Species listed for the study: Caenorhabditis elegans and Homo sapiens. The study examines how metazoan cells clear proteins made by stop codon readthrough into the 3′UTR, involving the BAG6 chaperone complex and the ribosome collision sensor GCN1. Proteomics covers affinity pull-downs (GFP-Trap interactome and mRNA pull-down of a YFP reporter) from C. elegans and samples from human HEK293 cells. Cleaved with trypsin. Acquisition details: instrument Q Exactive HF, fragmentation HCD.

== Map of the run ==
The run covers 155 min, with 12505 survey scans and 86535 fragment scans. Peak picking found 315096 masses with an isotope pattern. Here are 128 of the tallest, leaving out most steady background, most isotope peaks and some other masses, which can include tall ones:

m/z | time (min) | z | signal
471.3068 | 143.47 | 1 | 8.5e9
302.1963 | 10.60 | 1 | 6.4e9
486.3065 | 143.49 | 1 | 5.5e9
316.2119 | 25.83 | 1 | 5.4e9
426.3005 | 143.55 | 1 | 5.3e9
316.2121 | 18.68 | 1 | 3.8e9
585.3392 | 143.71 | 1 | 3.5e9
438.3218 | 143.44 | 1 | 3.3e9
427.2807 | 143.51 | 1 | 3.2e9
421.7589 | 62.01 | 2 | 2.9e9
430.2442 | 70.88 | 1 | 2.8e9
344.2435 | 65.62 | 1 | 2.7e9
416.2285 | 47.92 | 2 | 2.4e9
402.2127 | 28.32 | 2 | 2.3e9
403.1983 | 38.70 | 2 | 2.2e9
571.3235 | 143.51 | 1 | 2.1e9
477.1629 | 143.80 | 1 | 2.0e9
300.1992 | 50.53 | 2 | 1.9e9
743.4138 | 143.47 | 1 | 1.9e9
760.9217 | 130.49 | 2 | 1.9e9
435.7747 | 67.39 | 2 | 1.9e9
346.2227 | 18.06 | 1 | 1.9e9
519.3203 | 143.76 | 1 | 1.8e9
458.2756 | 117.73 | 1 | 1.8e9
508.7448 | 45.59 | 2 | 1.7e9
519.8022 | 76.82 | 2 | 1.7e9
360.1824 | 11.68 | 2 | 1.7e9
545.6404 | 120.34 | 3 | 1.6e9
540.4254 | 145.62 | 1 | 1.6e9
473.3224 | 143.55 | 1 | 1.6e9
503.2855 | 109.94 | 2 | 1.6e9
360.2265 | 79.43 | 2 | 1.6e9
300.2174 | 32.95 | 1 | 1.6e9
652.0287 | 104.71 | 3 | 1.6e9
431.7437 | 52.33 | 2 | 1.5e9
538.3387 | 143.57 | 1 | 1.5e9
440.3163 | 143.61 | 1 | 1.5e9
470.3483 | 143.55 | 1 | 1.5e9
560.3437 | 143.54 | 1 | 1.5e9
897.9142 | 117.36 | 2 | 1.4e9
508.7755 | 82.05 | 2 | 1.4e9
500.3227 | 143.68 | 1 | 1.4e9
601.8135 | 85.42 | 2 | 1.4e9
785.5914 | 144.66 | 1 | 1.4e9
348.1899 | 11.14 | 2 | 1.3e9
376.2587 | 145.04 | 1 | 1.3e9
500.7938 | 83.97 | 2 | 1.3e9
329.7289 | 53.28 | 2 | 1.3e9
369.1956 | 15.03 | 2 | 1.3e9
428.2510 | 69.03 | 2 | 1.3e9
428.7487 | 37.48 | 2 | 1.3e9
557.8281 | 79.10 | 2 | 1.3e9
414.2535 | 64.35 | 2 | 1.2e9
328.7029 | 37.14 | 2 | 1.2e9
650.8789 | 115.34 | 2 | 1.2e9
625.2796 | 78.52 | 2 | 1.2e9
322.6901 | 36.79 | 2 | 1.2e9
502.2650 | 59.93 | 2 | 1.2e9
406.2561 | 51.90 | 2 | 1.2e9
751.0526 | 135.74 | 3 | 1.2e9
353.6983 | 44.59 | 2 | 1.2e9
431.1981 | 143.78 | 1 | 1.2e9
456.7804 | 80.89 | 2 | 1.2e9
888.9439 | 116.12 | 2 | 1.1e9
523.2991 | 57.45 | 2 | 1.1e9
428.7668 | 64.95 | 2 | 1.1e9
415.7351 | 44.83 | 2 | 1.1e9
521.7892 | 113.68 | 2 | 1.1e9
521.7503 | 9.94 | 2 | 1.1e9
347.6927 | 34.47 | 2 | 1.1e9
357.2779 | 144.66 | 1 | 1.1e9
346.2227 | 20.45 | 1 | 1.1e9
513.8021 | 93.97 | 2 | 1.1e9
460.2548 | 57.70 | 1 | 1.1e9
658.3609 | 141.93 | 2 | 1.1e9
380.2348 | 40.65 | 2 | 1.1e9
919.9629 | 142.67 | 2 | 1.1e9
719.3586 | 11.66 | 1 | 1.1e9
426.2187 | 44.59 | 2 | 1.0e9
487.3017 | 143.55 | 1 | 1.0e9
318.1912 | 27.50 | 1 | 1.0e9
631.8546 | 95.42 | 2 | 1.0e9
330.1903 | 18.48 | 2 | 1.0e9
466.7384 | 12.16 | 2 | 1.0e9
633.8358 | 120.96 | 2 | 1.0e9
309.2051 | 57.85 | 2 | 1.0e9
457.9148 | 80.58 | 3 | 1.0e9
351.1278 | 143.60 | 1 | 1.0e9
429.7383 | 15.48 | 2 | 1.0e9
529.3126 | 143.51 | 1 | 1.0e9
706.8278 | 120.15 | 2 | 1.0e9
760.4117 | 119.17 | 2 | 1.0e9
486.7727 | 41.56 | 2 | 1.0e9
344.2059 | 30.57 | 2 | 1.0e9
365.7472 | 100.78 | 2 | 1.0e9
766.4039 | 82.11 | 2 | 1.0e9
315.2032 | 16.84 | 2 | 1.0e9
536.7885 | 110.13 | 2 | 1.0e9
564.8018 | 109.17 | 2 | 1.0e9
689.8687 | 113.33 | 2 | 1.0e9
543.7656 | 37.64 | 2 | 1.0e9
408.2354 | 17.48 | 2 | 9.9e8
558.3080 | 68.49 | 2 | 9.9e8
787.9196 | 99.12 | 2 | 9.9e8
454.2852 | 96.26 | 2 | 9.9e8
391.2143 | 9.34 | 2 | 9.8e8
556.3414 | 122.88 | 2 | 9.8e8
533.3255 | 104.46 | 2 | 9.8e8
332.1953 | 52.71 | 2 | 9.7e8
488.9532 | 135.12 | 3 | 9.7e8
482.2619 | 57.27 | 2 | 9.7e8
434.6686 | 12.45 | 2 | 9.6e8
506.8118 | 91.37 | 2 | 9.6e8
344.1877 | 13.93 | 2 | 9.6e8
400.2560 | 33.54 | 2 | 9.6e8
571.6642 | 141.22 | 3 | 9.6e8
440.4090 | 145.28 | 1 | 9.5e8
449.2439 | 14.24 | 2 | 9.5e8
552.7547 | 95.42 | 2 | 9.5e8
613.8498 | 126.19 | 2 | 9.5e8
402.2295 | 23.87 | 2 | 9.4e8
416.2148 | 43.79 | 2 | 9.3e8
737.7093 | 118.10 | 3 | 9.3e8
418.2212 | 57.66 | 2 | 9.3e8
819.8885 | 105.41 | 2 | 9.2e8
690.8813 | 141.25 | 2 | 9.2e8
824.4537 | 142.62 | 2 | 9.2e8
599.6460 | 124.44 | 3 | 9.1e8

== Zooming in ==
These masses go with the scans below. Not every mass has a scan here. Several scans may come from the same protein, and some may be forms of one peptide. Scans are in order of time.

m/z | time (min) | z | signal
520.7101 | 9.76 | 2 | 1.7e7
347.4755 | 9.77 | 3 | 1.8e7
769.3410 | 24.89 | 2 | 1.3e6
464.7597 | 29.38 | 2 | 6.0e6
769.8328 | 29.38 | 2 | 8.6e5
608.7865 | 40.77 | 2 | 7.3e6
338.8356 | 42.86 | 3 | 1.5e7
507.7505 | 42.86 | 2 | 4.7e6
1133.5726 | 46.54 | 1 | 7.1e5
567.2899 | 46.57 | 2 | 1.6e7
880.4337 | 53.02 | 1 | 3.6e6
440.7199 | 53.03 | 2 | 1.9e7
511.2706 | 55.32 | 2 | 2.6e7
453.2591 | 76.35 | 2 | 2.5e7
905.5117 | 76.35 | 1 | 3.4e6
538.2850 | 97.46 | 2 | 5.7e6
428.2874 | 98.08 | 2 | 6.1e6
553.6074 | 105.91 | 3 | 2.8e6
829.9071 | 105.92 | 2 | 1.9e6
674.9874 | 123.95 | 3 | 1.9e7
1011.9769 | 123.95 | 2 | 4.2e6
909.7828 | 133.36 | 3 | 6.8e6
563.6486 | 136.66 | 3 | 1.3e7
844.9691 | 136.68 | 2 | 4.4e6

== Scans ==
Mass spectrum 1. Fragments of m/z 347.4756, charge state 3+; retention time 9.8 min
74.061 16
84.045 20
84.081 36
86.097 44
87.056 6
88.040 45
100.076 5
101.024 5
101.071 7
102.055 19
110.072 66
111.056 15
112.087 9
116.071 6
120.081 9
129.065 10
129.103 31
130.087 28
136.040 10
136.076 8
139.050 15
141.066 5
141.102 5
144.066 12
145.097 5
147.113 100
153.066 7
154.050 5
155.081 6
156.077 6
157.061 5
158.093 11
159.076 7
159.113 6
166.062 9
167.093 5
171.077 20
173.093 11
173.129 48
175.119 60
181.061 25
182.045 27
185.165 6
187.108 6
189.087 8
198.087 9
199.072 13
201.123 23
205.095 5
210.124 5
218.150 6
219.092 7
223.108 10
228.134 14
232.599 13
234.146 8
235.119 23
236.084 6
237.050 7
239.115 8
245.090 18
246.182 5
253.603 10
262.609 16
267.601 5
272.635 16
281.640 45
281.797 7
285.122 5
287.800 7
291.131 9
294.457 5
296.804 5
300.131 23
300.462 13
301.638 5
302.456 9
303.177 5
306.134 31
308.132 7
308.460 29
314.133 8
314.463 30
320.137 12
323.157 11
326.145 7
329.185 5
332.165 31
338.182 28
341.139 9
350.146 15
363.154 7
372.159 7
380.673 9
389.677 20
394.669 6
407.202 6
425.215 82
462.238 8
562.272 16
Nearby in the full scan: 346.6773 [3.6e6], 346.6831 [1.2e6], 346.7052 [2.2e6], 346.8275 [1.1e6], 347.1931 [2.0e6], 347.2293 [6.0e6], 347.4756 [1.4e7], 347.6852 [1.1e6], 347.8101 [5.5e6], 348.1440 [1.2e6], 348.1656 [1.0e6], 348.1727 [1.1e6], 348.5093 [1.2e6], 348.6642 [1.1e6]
Leading candidate: DM[+15.9949]DTHSYR, 0.99
Source protein: Probable methylmalonate-semialdehyde/malonate-semialdehyde dehydrogenase [acylating], mitochondrial (alh-8, P52713)
Fragment ions: [(175.12, "y1 +R"), (338.18, "y2 +Y"), (425.22, "y3 +S"), (562.27, "y4 +H"), (281.64, "y4 2+"), (332.17, "y5 2+ +T"), (389.68, "y6 2+ +D"), (158.09, "y1-NH3"), (407.20, "y3-H2O"), (272.64, "y4-H2O 2+"), (323.16, "y5-H2O 2+"), (380.67, "y6-H2O 2+"), (199.07, "b2-CH4SO"), (88.04, "a1"), (326.15, "p-CH4SO 3+"), (74.06, "T immonium"), (110.07, "H immonium"), (112.09, "R-NH3 immonium"), (136.08, "Y immonium")]

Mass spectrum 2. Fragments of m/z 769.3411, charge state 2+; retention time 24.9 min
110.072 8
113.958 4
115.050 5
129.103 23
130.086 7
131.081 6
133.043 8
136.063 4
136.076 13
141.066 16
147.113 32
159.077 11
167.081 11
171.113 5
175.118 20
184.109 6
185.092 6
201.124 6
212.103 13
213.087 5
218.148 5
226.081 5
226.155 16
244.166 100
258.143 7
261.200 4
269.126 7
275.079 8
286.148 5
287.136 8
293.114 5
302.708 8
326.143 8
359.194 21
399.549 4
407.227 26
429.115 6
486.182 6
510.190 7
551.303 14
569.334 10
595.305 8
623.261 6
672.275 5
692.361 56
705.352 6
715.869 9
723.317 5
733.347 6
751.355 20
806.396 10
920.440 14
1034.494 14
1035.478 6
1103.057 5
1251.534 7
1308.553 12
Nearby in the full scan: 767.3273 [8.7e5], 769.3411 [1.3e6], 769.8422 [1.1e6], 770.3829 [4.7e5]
Leading candidate: GTAGGC[+57.0215]NNNPSTYPK, 0.99
Source protein: Calpain clp-4 (clp-4, Q8IAA9)
Fragment ions: [(147.11, "y1 +K"), (244.17, "y2 +P"), (407.23, "y3 +Y"), (595.31, "y5 +ST"), (692.36, "y6 +P"), (806.40, "y7 +N"), (920.44, "y8 +N"), (1034.49, "y9 +N"), (1251.53, "y11 +GC[+57.0215]"), (1308.55, "y12 +G"), (159.08, "b2 +GT"), (287.14, "b4 +AG"), (129.10, "y1-H2O"), (130.09, "y1-NH3"), (226.16, "y2-H2O"), (141.07, "b2-H2O"), (212.10, "b3-H2O"), (269.13, "b4-H2O"), (326.14, "b5-H2O"), (486.18, "b6-H2O"), (131.08, "a2"), (115.05, "internal GG"), (167.08, "internal PS-H2O"), (185.09, "internal PS"), (275.08, "internal C[+57.0215]N"), (133.04, "C(cam) immonium"), (136.08, "Y immonium")]

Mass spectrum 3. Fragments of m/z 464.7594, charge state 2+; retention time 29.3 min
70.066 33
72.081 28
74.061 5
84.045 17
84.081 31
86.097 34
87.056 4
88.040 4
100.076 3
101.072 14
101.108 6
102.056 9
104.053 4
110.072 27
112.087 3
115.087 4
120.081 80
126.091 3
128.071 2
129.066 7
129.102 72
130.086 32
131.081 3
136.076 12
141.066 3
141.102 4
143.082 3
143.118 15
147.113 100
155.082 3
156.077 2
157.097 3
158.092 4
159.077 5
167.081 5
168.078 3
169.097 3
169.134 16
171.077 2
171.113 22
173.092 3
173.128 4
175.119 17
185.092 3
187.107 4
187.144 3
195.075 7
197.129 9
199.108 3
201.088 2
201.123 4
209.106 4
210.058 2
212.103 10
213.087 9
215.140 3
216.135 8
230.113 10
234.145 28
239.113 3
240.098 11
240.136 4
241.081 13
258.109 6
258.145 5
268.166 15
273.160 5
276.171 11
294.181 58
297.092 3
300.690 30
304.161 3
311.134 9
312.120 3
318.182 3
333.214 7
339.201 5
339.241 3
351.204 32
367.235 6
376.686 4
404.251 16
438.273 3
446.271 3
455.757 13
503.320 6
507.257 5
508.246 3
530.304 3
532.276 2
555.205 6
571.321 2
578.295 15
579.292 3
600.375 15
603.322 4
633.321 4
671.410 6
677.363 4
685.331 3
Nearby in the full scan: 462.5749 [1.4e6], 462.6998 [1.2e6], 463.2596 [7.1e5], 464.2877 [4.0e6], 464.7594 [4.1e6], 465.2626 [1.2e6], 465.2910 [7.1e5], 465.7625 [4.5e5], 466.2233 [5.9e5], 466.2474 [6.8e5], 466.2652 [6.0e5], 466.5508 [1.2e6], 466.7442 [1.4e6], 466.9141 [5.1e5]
Leading candidate: QEAPVAVSK, 0.99
Source protein: Calpain clp-4 (clp-4, Q8IAA9)
Fragment ions: [(147.11, "y1 +K"), (234.15, "y2 +S"), (333.21, "y3 +V"), (404.25, "y4 +A"), (503.32, "y5 +V"), (600.38, "y6 +P"), (300.69, "y6 2+"), (671.41, "y7 +A"), (258.11, "b2 +QE"), (129.10, "y1-H2O"), (130.09, "y1-NH3"), (216.14, "y2-H2O"), (240.10, "b2-H2O"), (241.08, "b2-NH3"), (311.13, "b3-H2O"), (312.12, "b3-NH3"), (507.26, "b5-H2O"), (508.25, "b5-NH3"), (578.30, "b6-H2O"), (677.36, "b7-H2O"), (101.07, "a1"), (230.11, "a2"), (455.76, "p-H2O 2+"), (240.14, "internal AVS-H2O"), (258.15, "internal AVS"), (268.17, "internal APV"), (339.20, "internal APVA"), (367.24, "internal PVAV"), (70.07, "P immonium"), (72.08, "V immonium"), (84.05, "E-H2O immonium"), (84.08, "K-NH3 immonium"), (101.11, "K immonium"), (102.06, "E immonium")]

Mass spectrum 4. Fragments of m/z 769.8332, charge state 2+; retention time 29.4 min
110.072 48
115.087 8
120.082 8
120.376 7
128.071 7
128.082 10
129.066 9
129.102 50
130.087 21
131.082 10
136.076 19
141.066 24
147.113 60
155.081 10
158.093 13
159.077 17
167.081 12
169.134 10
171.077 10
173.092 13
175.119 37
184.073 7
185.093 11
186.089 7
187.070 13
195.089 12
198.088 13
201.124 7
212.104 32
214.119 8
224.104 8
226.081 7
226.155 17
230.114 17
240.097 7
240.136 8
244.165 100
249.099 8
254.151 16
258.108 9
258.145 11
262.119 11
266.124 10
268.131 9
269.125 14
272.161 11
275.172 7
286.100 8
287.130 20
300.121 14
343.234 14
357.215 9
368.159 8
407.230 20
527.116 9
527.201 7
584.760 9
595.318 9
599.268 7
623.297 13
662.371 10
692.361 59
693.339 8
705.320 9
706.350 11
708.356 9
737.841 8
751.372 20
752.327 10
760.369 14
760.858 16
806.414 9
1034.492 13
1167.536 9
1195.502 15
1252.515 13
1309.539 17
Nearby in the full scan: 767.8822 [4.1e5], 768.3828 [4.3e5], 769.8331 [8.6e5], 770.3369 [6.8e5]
Leading candidate: GTAGGC[+57.0215]NN[+0.9840]NPSTYPK, 0.45 / GTAGGC[+57.0215]N[+0.9840]NNPSTYPK, 0.40 / GTAGGC[+57.0215]NNN[+0.9840]PSTYPK, 0.05
Localization is not certain.
Source protein: Calpain clp-4 (clp-4, Q8IAA9)
Fragment ions (first sequence): [(147.11, "y1 +K"), (244.17, "y2 +P"), (407.23, "y3 +Y"), (595.32, "y5 +ST"), (692.36, "y6 +P"), (806.41, "y7 +N"), (1195.50, "y10 +C[+57.0215]NN[+0.9840]"), (1252.52, "y11 +G"), (1309.54, "y12 +G"), (159.08, "b2 +GT"), (230.11, "b3 +A"), (287.13, "b4 +G"), (129.10, "y1-H2O"), (130.09, "y1-NH3"), (226.16, "y2-H2O"), (141.07, "b2-H2O"), (212.10, "b3-H2O"), (269.13, "b4-H2O"), (131.08, "a2"), (129.07, "internal AG"), (155.08, "internal TA-H2O"), (167.08, "internal PS-H2O"), (173.09, "internal TA"), (185.09, "internal PS"), (186.09, "internal AGG"), (136.08, "Y immonium")]

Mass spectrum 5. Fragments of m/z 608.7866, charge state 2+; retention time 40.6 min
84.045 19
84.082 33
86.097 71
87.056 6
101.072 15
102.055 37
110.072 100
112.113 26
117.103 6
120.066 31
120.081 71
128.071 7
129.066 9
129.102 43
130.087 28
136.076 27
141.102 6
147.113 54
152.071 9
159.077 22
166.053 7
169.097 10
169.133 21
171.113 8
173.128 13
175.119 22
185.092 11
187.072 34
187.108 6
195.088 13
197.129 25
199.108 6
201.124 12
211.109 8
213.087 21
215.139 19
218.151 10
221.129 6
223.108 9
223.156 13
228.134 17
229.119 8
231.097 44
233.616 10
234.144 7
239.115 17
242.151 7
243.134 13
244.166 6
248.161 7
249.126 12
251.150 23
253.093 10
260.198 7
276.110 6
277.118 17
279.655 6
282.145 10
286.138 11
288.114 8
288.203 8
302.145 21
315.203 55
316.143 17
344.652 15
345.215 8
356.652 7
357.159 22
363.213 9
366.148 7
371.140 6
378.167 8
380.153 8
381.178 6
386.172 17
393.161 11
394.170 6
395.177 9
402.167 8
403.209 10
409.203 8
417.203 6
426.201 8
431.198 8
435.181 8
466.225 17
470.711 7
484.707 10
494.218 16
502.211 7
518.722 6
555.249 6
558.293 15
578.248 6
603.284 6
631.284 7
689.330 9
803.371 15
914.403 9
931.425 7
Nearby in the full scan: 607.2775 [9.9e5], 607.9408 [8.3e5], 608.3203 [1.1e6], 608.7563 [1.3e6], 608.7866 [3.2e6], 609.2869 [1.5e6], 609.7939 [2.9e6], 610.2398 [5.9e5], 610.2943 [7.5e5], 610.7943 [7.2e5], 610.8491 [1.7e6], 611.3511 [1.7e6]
Leading candidate: DAVQNMGADPAK, 0.99
Source protein: Cytoplasmic aconitate hydratase (aco-1, Q23500)
Fragment ions: [(147.11, "y1 +K"), (218.15, "y2 +A"), (315.20, "y3 +P"), (558.29, "y6 +GAD"), (689.33, "y7 +M"), (803.37, "y8 +N"), (931.43, "y9 +Q"), (466.23, "y9 2+"), (187.07, "b2 +DA"), (286.14, "b3 +V"), (129.10, "y1-H2O"), (130.09, "y1-NH3"), (201.12, "y2-NH3"), (914.40, "y9-NH3"), (159.08, "a2"), (84.05, "Q-NH3 immonium"), (84.08, "K-NH3 immonium"), (87.06, "N immonium"), (101.07, "Q immonium")]

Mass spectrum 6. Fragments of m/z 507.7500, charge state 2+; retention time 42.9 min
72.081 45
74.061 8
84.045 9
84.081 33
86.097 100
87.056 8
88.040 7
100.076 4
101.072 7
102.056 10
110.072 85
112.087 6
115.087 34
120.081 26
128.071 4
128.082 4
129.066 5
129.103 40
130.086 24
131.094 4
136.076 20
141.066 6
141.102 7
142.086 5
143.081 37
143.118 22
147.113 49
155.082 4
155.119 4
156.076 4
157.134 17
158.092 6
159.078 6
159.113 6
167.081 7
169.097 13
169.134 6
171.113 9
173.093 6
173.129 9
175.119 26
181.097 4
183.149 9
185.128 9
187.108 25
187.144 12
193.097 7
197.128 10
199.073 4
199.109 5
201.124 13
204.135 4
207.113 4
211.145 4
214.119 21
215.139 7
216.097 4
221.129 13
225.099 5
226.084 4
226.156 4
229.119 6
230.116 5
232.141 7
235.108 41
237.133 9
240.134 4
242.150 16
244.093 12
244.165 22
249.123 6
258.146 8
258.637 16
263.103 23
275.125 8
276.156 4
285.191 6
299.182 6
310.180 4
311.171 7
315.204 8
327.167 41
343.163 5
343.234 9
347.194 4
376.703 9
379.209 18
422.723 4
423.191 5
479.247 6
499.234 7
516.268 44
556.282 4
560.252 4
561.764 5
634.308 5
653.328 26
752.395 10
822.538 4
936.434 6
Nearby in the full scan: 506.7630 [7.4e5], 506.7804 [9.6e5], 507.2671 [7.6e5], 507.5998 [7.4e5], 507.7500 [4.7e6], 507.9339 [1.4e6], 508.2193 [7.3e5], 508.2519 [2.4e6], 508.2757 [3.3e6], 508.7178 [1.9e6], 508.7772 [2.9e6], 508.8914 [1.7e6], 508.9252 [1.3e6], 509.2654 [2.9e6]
Leading candidate: DFVHHFGR, 0.99
Source protein: Calpain clp-4 (clp-4, Q8IAA9)
Fragment ions: [(175.12, "y1 +R"), (232.14, "y2 +G"), (379.21, "y3 +F"), (516.27, "y4 +H"), (258.64, "y4 2+"), (653.33, "y5 +H"), (327.17, "y5 2+"), (752.40, "y6 +V"), (376.70, "y6 2+"), (263.10, "b2 +DF"), (499.23, "b4 +VH"), (158.09, "y1-NH3"), (88.04, "a1"), (235.11, "a2"), (72.08, "V immonium"), (110.07, "H immonium"), (112.09, "R-NH3 immonium"), (120.08, "F immonium")]

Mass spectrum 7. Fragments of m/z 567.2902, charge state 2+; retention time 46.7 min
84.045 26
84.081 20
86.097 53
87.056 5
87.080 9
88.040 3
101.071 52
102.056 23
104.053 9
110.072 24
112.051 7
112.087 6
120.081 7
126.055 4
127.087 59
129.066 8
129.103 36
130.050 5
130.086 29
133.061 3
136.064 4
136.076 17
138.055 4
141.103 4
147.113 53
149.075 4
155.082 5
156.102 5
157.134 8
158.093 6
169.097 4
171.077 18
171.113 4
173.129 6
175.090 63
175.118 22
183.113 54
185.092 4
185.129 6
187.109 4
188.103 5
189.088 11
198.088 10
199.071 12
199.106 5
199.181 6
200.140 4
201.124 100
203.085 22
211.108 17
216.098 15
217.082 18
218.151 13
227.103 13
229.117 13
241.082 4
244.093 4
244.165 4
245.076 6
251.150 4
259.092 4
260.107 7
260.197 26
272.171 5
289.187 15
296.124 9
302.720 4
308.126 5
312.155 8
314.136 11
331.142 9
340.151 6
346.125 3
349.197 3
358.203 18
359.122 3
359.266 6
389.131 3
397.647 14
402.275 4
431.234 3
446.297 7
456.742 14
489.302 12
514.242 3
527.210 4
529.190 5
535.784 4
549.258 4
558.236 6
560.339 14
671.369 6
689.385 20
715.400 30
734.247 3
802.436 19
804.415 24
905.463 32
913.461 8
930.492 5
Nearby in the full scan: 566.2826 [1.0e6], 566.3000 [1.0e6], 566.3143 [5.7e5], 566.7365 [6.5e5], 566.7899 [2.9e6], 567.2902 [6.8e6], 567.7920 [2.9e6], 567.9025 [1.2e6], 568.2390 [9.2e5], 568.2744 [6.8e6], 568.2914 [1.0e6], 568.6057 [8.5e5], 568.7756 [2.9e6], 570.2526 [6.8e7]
Leading candidate: EVTDENSVLK, 0.99
Source protein: Hypoxia up-regulated protein 1 (CELE_T14G8.3, Q22515)
Fragment ions: [(147.11, "y1 +K"), (260.20, "y2 +L"), (359.27, "y3 +V"), (446.30, "y4 +S"), (560.34, "y5 +N"), (689.39, "y6 +E"), (804.42, "y7 +D"), (905.46, "y8 +T"), (229.12, "b2 +EV"), (129.10, "y1-H2O"), (130.09, "y1-NH3"), (671.37, "y6-H2O"), (211.11, "b2-H2O"), (312.16, "b3-H2O"), (102.06, "a1"), (201.12, "a2"), (346.13, "internal TDE"), (359.12, "internal DEN"), (84.05, "E-H2O immonium"), (84.08, "K-NH3 immonium"), (86.10, "L/I immonium"), (87.06, "N immonium"), (88.04, "D immonium")]

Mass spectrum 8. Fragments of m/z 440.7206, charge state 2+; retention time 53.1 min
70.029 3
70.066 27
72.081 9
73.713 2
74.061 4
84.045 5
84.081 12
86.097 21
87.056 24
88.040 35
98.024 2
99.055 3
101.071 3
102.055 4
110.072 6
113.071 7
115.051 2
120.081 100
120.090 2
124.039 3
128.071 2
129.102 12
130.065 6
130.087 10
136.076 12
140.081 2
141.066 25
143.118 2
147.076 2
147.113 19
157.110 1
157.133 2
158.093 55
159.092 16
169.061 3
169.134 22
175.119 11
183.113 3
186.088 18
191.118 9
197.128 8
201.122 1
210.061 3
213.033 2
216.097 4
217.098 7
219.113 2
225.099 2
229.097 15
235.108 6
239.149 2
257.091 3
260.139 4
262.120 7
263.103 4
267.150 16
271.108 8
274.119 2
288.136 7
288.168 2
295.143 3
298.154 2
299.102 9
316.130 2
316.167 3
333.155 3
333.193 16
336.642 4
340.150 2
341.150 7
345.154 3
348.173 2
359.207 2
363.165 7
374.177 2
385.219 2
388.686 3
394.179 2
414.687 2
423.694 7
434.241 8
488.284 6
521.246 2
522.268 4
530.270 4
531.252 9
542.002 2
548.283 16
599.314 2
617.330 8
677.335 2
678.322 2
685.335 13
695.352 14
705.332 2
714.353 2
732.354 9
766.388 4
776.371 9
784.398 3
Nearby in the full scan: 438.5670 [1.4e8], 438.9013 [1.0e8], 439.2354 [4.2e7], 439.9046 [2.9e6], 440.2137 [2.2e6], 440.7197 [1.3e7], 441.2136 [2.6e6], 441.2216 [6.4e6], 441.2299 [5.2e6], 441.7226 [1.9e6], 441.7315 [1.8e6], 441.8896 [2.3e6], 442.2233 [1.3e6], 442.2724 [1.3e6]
Leading candidate: NAFNTWK, 0.99
Source protein: Probable methylmalonate-semialdehyde/malonate-semialdehyde dehydrogenase [acylating], mitochondrial (alh-8, P52713)
Fragment ions: [(147.11, "y1 +K"), (333.19, "y2 +W"), (434.24, "y3 +T"), (548.28, "y4 +N"), (695.35, "y5 +F"), (766.39, "y6 +A"), (186.09, "b2 +NA"), (333.16, "b3 +F"), (129.10, "y1-H2O"), (130.09, "y1-NH3"), (316.17, "y2-NH3"), (530.27, "y4-H2O"), (531.25, "y4-NH3"), (677.34, "y5-H2O"), (678.32, "y5-NH3"), (169.06, "b2-NH3"), (316.13, "b3-NH3"), (87.06, "a1"), (158.09, "a2"), (191.12, "internal AF-CO"), (216.10, "internal NT"), (219.11, "internal AF"), (260.14, "internal TW-CO"), (262.12, "internal FN"), (288.14, "internal TW"), (345.15, "internal FNT-H2O"), (363.17, "internal FNT"), (74.06, "T immonium"), (84.08, "K-NH3 immonium"), (120.08, "F immonium"), (159.09, "W immonium")]

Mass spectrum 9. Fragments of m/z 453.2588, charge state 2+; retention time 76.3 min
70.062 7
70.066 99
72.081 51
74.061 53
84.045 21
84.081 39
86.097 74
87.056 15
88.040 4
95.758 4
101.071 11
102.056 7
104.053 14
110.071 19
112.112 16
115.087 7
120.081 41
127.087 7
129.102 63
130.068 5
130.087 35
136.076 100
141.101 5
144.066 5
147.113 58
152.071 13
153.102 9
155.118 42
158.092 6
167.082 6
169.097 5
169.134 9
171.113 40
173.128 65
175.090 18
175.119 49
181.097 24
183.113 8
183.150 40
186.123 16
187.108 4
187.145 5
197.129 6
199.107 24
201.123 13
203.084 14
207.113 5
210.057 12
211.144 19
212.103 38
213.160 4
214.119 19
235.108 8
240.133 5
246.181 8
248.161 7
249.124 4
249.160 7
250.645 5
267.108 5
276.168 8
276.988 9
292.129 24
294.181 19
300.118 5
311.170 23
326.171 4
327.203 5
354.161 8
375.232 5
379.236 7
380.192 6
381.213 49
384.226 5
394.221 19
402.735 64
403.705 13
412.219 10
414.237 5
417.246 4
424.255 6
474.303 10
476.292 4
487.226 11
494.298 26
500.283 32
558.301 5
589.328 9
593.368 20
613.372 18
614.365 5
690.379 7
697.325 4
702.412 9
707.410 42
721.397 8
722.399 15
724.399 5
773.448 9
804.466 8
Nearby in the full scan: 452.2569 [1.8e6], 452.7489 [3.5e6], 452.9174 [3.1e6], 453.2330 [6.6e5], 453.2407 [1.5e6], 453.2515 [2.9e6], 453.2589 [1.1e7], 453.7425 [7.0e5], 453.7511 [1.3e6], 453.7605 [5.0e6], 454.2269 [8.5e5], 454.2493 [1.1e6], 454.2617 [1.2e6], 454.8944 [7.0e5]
Leading candidate: TPNVISFK, 0.99
Source protein: Hypoxia up-regulated protein 1 (CELE_T14G8.3, Q22515)
Fragment ions: [(147.11, "y1 +K"), (294.18, "y2 +F"), (381.21, "y3 +S"), (494.30, "y4 +I"), (593.37, "y5 +V"), (707.41, "y6 +N"), (804.47, "y7 +P"), (402.74, "y7 2+"), (199.11, "b2 +TP"), (412.22, "b4 +NV"), (129.10, "y1-H2O"), (130.09, "y1-NH3"), (476.29, "y4-H2O"), (690.38, "y6-NH3"), (394.22, "y7-NH3 2+"), (181.10, "b2-H2O"), (74.06, "a1"), (171.11, "a2"), (384.23, "a4"), (173.13, "internal IS-CO"), (183.11, "internal IS-H2O"), (186.12, "internal NV-CO"), (201.12, "internal IS"), (207.11, "internal SF-CO"), (212.10, "internal PN"), (213.16, "internal VI"), (214.12, "internal NV"), (235.11, "internal SF"), (311.17, "internal PNV"), (327.20, "internal NVI"), (414.24, "internal NVIS"), (424.26, "internal PNVI"), (70.07, "P immonium"), (72.08, "V immonium"), (84.08, "K-NH3 immonium"), (86.10, "L/I immonium"), (87.06, "N immonium"), (120.08, "F immonium")]
Likely interfering peptide: MALDVVTR [z=2] - y1 175.12, b2 203.08, y2 276.17, y3 375.23, y4 474.30, y5 589.33, y6 702.41, y7 773.45

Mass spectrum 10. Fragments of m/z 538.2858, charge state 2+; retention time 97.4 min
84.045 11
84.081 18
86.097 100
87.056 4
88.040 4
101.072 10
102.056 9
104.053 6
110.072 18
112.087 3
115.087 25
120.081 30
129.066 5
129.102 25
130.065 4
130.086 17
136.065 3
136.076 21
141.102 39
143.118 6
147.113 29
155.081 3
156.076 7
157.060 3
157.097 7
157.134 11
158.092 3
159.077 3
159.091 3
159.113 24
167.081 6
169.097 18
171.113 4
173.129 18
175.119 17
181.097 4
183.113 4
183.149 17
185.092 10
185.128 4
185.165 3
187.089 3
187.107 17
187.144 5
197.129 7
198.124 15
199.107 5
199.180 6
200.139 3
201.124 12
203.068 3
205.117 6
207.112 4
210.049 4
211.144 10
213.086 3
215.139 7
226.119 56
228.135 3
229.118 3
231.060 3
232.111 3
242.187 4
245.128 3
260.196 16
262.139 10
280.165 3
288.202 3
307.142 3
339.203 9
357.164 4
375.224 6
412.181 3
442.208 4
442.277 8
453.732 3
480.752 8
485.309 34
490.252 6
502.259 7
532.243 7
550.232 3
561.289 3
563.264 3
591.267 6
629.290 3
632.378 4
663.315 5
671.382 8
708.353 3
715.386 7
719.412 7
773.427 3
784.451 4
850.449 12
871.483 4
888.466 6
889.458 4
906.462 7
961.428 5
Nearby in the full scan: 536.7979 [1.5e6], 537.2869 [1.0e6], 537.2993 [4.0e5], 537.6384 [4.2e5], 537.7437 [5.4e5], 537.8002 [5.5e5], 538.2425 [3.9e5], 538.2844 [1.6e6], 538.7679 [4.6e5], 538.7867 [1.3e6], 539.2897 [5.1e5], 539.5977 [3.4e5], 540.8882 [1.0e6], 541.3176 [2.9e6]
Leading candidate: PQMSFPQLK, 0.99
Source protein: Probable methylmalonate-semialdehyde/malonate-semialdehyde dehydrogenase [acylating], mitochondrial (alh-8, P52713)
Fragment ions: [(147.11, "y1 +K"), (260.20, "y2 +L"), (485.31, "y4 +PQ"), (632.38, "y5 +F"), (719.41, "y6 +S"), (850.45, "y7 +M"), (226.12, "b2 +PQ"), (357.16, "b3 +M"), (591.27, "b5 +SF"), (129.10, "y1-H2O"), (130.09, "y1-NH3"), (242.19, "y2-H2O"), (480.75, "y8-H2O 2+"), (198.12, "a2"), (563.26, "a5"), (339.20, "internal PQL"), (84.05, "Q-NH3 immonium"), (84.08, "K-NH3 immonium"), (86.10, "L/I immonium"), (101.07, "Q immonium"), (104.05, "M immonium"), (120.08, "F immonium")]

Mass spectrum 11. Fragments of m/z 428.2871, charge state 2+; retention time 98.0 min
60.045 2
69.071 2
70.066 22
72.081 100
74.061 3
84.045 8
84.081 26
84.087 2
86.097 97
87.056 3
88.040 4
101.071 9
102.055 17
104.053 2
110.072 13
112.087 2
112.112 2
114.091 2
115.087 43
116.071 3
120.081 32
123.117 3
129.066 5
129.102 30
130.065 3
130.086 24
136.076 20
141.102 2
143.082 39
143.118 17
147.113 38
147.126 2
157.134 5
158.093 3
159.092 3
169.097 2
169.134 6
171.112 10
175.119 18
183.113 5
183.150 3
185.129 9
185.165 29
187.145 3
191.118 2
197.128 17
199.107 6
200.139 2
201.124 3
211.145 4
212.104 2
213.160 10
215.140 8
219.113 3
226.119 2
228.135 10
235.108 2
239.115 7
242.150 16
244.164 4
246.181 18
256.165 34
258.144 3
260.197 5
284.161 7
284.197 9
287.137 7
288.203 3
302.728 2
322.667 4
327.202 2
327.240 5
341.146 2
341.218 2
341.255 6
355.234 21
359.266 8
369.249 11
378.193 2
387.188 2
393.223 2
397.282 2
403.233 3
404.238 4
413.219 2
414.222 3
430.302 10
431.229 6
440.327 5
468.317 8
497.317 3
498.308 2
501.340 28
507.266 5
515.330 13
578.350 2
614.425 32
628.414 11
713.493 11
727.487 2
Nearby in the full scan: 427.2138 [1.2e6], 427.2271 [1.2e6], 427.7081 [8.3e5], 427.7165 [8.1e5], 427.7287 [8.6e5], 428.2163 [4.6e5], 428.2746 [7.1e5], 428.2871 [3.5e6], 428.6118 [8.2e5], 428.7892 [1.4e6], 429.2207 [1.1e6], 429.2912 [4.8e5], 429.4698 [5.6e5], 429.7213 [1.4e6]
Leading candidate: AAVLAALVK, 0.99
Source protein: Calpain clp-4 (clp-4, Q8IAA9)
Fragment ions: [(147.11, "y1 +K"), (246.18, "y2 +V"), (359.27, "y3 +L"), (430.30, "y4 +A"), (501.34, "y5 +A"), (614.43, "y6 +L"), (713.49, "y7 +V"), (143.08, "b2 +AA"), (242.15, "b3 +V"), (355.23, "b4 +L"), (129.10, "y1-H2O"), (130.09, "y1-NH3"), (341.26, "y3-H2O"), (115.09, "a2"), (327.24, "a4"), (143.12, "internal AV-CO"), (157.13, "internal LA-CO"), (171.11, "internal AV"), (185.13, "internal LA"), (185.17, "internal VL-CO"), (213.16, "internal VL"), (256.17, "internal LAA"), (284.20, "internal AVL"), (369.25, "internal LAAL"), (72.08, "V immonium"), (84.08, "K-NH3 immonium"), (86.10, "L/I immonium")]

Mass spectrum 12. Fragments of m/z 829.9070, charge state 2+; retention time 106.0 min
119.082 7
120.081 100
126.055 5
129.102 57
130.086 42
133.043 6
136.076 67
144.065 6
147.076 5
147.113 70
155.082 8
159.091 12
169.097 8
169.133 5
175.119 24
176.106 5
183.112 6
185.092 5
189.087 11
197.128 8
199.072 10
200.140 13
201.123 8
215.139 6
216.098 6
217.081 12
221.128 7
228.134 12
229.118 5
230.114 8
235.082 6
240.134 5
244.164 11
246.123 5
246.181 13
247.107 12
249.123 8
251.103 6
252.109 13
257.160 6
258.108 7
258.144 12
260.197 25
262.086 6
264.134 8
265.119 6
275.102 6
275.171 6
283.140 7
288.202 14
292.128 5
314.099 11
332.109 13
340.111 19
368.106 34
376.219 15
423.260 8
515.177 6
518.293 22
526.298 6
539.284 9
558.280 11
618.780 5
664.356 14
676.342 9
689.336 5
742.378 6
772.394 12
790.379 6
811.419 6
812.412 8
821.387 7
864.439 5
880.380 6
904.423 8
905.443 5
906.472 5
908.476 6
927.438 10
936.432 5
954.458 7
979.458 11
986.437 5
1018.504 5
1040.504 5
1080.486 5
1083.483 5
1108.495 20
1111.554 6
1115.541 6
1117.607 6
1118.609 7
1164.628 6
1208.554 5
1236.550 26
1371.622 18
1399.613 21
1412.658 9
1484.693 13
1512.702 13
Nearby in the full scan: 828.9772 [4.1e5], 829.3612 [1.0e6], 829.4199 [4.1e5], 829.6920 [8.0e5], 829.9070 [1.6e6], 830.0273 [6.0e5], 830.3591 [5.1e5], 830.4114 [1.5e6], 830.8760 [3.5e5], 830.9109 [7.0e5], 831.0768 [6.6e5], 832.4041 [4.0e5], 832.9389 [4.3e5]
Leading candidate: DTDYTQRVEQYLK, 0.99
Source protein: Cytoplasmic aconitate hydratase (aco-1, Q23500)
Fragment ions: [(147.11, "y1 +K"), (260.20, "y2 +L"), (423.26, "y3 +Y"), (1164.63, "y9"), (664.36, "y10 2+ +Y"), (772.39, "y12 2+ +TD"), (217.08, "b2 +DT"), (332.11, "b3 +D"), (880.38, "b7"), (979.46, "b8 +V"), (1108.50, "b9 +E"), (1236.55, "b10 +Q"), (618.78, "b10 2+"), (1399.61, "b11 +Y"), (1512.70, "b12 +L"), (129.10, "y1-H2O"), (130.09, "y1-NH3"), (199.07, "b2-H2O"), (314.10, "b3-H2O"), (189.09, "a2"), (1208.55, "a10"), (1371.62, "a11"), (821.39, "p-NH3 2+"), (136.08, "Y immonium")]

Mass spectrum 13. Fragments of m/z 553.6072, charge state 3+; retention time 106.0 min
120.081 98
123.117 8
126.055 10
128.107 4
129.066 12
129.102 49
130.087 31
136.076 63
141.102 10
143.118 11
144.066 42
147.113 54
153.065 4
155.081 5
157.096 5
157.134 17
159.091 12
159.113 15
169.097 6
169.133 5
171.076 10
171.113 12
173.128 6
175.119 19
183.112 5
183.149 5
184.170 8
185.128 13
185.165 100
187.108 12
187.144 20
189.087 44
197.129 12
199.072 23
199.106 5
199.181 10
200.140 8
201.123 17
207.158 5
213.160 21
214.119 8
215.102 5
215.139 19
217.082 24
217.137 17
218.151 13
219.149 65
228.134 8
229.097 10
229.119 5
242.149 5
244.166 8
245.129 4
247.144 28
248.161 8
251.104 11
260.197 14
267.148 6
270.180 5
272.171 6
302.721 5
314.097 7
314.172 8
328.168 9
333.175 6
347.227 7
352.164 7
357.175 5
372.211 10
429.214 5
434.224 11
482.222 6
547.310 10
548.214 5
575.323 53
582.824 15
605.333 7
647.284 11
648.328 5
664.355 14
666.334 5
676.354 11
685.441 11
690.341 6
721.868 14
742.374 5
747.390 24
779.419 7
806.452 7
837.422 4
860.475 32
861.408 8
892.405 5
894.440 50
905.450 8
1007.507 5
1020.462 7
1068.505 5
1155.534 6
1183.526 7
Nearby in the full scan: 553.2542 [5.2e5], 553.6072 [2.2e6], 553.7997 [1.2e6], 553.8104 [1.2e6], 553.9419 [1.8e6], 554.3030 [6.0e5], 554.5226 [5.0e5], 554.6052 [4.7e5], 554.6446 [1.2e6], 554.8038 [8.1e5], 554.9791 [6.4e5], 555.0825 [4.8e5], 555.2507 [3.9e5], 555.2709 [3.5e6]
Same neutral mass as scan 12, at another charge and at about the same time. Shared peaks include scan 12's b2, y1, y2 and y10 2+.
Leading candidate: DTDYTQRVEQYLK, 0.99
Source protein: Cytoplasmic aconitate hydratase (aco-1, Q23500)
Fragment ions: [(147.11, "y1 +K"), (260.20, "y2 +L"), (582.82, "y9 2+"), (664.36, "y10 2+ +Y"), (721.87, "y11 2+ +D"), (217.08, "b2 +DT"), (129.10, "y1-H2O"), (130.09, "y1-NH3"), (199.07, "b2-H2O"), (314.10, "b3-H2O"), (189.09, "a2"), (357.18, "internal VEQ"), (136.08, "Y immonium")]
Likely interfering peptide: VIGFDPMVTK [z=2] - b2 213.16, y2 248.16, b3 270.18, y3 347.23, y5 575.32, y7 837.42, y8 894.44

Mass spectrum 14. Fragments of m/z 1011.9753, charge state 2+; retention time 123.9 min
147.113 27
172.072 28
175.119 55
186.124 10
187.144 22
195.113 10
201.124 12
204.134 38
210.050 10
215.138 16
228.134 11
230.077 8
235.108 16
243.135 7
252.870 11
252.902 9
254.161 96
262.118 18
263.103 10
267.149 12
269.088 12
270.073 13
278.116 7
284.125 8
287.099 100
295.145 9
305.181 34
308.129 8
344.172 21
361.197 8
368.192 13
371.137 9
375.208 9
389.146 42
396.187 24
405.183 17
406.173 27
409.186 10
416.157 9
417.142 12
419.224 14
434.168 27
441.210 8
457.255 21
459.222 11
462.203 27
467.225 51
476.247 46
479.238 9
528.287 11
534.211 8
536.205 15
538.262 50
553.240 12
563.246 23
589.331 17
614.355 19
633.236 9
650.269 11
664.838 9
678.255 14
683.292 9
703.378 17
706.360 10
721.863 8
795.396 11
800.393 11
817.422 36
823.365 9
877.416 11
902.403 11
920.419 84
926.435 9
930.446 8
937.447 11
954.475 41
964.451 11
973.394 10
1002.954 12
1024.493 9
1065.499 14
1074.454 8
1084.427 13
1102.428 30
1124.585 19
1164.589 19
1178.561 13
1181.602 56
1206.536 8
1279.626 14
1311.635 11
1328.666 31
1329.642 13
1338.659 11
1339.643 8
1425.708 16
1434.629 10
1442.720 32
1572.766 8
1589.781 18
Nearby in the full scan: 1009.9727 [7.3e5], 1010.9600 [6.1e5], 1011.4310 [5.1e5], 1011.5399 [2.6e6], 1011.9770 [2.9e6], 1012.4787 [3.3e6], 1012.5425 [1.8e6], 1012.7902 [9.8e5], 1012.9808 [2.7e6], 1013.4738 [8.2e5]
Leading candidate: GNDFFNFGGLHNNLGNTGK, 0.99
Source protein: Calpain clp-4 (clp-4, Q8IAA9)
Fragment ions: [(147.11, "y1 +K"), (204.13, "y2 +G"), (305.18, "y3 +T"), (419.22, "y4 +N"), (476.25, "y5 +G"), (589.33, "y6 +L"), (703.38, "y7 +N"), (817.42, "y8 +N"), (954.48, "y9 +H"), (1124.59, "y11 +GL"), (1181.60, "y12 +G"), (1328.67, "y13 +F"), (664.84, "y13 2+"), (1442.72, "y14 +N"), (721.86, "y14 2+"), (1589.78, "y15 +F"), (795.40, "y15 2+"), (926.44, "y17 2+ +DF"), (172.07, "b2 +GN"), (287.10, "b3 +D"), (434.17, "b4 +F"), (1206.54, "b11"), (1434.63, "b13 +NN"), (186.12, "y2-H2O"), (459.22, "y5-NH3"), (800.39, "y8-NH3"), (937.45, "y9-NH3"), (1164.59, "y12-NH3"), (1311.64, "y13-NH3"), (1572.77, "y15-NH3"), (269.09, "b3-H2O"), (270.07, "b3-NH3"), (416.16, "b4-H2O"), (417.14, "b4-NH3"), (678.26, "b6-NH3"), (406.17, "a4"), (228.13, "internal NL"), (230.08, "internal ND"), (235.11, "internal DF-CO"), (262.12, "internal FN"), (263.10, "internal DF"), (267.15, "internal FF-CO"), (295.15, "internal FF"), (409.19, "internal FFN"), (479.24, "internal LHNN")]

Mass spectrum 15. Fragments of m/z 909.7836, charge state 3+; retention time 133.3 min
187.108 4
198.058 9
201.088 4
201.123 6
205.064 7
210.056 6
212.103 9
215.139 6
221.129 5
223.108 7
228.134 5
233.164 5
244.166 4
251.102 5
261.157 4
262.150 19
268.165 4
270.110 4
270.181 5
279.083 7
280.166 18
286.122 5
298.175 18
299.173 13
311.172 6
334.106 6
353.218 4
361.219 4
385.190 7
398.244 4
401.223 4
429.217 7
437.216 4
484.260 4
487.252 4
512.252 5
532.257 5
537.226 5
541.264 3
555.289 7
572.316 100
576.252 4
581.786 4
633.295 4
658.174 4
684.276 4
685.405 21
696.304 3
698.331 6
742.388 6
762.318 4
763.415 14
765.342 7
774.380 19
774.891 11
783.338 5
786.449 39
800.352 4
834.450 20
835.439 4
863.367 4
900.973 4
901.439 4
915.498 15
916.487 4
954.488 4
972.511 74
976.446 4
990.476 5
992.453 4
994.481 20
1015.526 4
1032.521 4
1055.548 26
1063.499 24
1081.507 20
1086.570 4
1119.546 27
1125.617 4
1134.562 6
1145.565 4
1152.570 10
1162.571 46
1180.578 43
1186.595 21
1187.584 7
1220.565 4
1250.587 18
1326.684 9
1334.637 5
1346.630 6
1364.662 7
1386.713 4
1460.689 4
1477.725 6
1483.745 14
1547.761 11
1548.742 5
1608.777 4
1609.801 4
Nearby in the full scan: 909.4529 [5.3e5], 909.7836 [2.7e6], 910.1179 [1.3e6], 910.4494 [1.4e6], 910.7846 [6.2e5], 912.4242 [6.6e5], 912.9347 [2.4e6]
Leading candidate: GLQVVEHAC[+57.0215]SVPSLMM[+15.9949]GETLPNVSR, 0.99
Source protein: Probable methylmalonate-semialdehyde/malonate-semialdehyde dehydrogenase [acylating], mitochondrial (alh-8, P52713)
Fragment ions: [(262.15, "y2 +SR"), (361.22, "y3 +V"), (572.32, "y5 +PN"), (685.41, "y6 +L"), (786.45, "y7 +T"), (915.50, "y8 +E"), (972.51, "y9 +G"), (1119.55, "y10 +M[+15.9949]"), (1250.59, "y11 +M"), (1547.76, "y14 +PSL"), (774.38, "y14 2+"), (299.17, "b3 +GLQ"), (398.24, "b4 +V"), (763.42, "b7 +VEH"), (834.45, "b8 +A"), (994.48, "b9 +C[+57.0215]"), (1081.51, "b10 +S"), (541.26, "b10 2+"), (1180.58, "b11 +V"), (1364.66, "b13 +PS"), (1477.73, "b14 +L"), (1608.78, "b15 +M"), (555.29, "y5-NH3"), (954.49, "y9-H2O"), (1055.55, "y10-CH4SO"), (1186.60, "y11-CH4SO"), (1386.71, "y13-CH4SO"), (742.39, "y14-CH4SO 2+"), (1063.50, "b10-H2O"), (532.26, "b10-H2O 2+"), (1162.57, "b11-H2O"), (581.79, "b11-H2O 2+"), (1346.63, "b13-H2O"), (187.11, "internal SV"), (201.12, "internal SL"), (205.06, "internal M[+15.9949]G"), (212.10, "internal PN"), (215.14, "internal TL"), (228.13, "internal QV"), (279.08, "internal MM[+15.9949]"), (280.17, "internal PSL-H2O"), (298.18, "internal PSL"), (311.17, "internal PNV"), (334.11, "internal M[+15.9949]GE"), (429.22, "internal PSLM"), (437.22, "internal VEHA"), (576.25, "internal PSLMM[+15.9949]")]

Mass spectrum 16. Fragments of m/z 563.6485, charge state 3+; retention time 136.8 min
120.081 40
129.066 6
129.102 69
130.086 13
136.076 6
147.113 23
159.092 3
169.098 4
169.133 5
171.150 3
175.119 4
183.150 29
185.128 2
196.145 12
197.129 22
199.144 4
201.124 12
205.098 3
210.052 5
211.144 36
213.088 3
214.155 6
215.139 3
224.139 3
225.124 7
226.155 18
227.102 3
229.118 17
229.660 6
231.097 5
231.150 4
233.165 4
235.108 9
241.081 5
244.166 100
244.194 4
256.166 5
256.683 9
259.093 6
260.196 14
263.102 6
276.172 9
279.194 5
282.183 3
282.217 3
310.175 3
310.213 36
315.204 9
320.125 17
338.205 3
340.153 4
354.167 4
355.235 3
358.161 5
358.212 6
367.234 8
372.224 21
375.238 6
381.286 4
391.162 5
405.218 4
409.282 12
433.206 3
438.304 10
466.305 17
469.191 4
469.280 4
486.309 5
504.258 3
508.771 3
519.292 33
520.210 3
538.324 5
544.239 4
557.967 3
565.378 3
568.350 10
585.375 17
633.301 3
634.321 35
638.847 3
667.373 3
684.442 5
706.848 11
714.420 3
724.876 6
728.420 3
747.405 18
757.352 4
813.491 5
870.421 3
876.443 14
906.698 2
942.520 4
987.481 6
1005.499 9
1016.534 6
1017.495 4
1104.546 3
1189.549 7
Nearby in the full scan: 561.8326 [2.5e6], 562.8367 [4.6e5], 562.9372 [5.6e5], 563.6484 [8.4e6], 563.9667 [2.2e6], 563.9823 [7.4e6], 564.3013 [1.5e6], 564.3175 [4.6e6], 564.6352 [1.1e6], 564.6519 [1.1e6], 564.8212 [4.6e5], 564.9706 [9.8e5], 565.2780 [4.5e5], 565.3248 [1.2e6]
Leading candidate: FKPIVVEELDFGAPK, 0.99
Source protein: Calpain clp-4 (clp-4, Q8IAA9)
Fragment ions: [(147.11, "y1 +K"), (244.17, "y2 +P"), (315.20, "y3 +A"), (372.22, "y4 +G"), (519.29, "y5 +F"), (634.32, "y6 +D"), (747.41, "y7 +L"), (876.44, "y8 +E"), (1005.50, "y9 +E"), (1104.55, "y10 +V"), (276.17, "b2 +FK"), (486.31, "b4 +PI"), (585.38, "b5 +V"), (684.44, "b6 +V"), (813.49, "b7 +E"), (942.52, "b8 +E"), (129.10, "y1-H2O"), (130.09, "y1-NH3"), (226.16, "y2-H2O"), (987.48, "y9-H2O"), (469.28, "b4-NH3"), (568.35, "b5-NH3"), (557.97, "p-NH3 3+"), (310.21, "internal PIV"), (320.13, "internal DFG"), (340.15, "internal VEE-H2O"), (358.16, "internal VEE"), (391.16, "internal DFGA"), (409.28, "internal PIVV"), (433.21, "internal LDFG"), (438.30, "internal KPIV"), (538.32, "internal PIVVE"), (120.08, "F immonium")]

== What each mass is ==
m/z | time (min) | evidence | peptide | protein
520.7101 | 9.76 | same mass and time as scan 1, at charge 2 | DM[+15.9949]DTHSYR | alh-8
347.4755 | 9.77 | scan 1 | DM[+15.9949]DTHSYR | alh-8
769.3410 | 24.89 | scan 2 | GTAGGC[+57.0215]NNNPSTYPK | clp-4
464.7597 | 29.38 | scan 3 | QEAPVAVSK | clp-4
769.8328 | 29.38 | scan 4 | GTAGGC[+57.0215]NN[+0.9840]NPSTYPK (site uncertain) | clp-4
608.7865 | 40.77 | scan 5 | DAVQNMGADPAK | aco-1
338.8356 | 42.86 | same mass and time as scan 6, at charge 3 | DFVHHFGR | clp-4
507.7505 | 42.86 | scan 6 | DFVHHFGR | clp-4
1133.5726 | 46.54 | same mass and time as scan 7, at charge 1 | EVTDENSVLK | Hypoxia up-regulated protein 1 (Q22515)
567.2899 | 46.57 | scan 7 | EVTDENSVLK | Hypoxia up-regulated protein 1 (Q22515)
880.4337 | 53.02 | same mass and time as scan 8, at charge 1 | NAFNTWK | alh-8
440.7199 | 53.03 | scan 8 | NAFNTWK | alh-8
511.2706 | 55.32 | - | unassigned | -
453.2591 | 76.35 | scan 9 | TPNVISFK | Hypoxia up-regulated protein 1 (Q22515)
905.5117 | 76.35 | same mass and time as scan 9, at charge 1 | TPNVISFK | Hypoxia up-regulated protein 1 (Q22515)
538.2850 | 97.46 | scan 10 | PQMSFPQLK | alh-8
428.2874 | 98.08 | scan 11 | AAVLAALVK | clp-4
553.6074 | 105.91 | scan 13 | DTDYTQRVEQYLK | aco-1
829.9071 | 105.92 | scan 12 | DTDYTQRVEQYLK | aco-1
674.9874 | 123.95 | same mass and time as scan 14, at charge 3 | GNDFFNFGGLHNNLGNTGK | clp-4
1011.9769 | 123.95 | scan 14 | GNDFFNFGGLHNNLGNTGK | clp-4
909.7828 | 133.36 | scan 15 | GLQVVEHAC[+57.0215]SVPSLMM[+15.9949]GETLPNVSR | alh-8
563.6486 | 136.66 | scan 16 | FKPIVVEELDFGAPK | clp-4
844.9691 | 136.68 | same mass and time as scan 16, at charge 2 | FKPIVVEELDFGAPK | clp-4

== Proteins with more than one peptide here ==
- Scans 1, 8, 10 and 15: 4 peptides of Probable methylmalonate-semialdehyde/malonate-semialdehyde dehydrogenase [acylating], mitochondrial (alh-8, P52713). These scans cover residues 78-84, 131-163 and 515-523 of its 523 residues.
- Scans 2, 3, 4, 6, 11, 14 and 16: 6 peptides of Calpain clp-4 (clp-4, Q8IAA9). These scans cover residues 36-44, 108-115, 129-147, 167-181, 413-421 and 576-590 of its 716 residues.
- Scans 5, 12 and 13: 2 peptides of Cytoplasmic aconitate hydratase (aco-1, Q23500). These scans cover residues 100-111 and 325-337 of its 887 residues.
- Scans 7 and 9: 2 peptides of Hypoxia up-regulated protein 1 (CELE_T14G8.3, Q22515). These scans cover residues 61-68 and 505-514 of its 921 residues.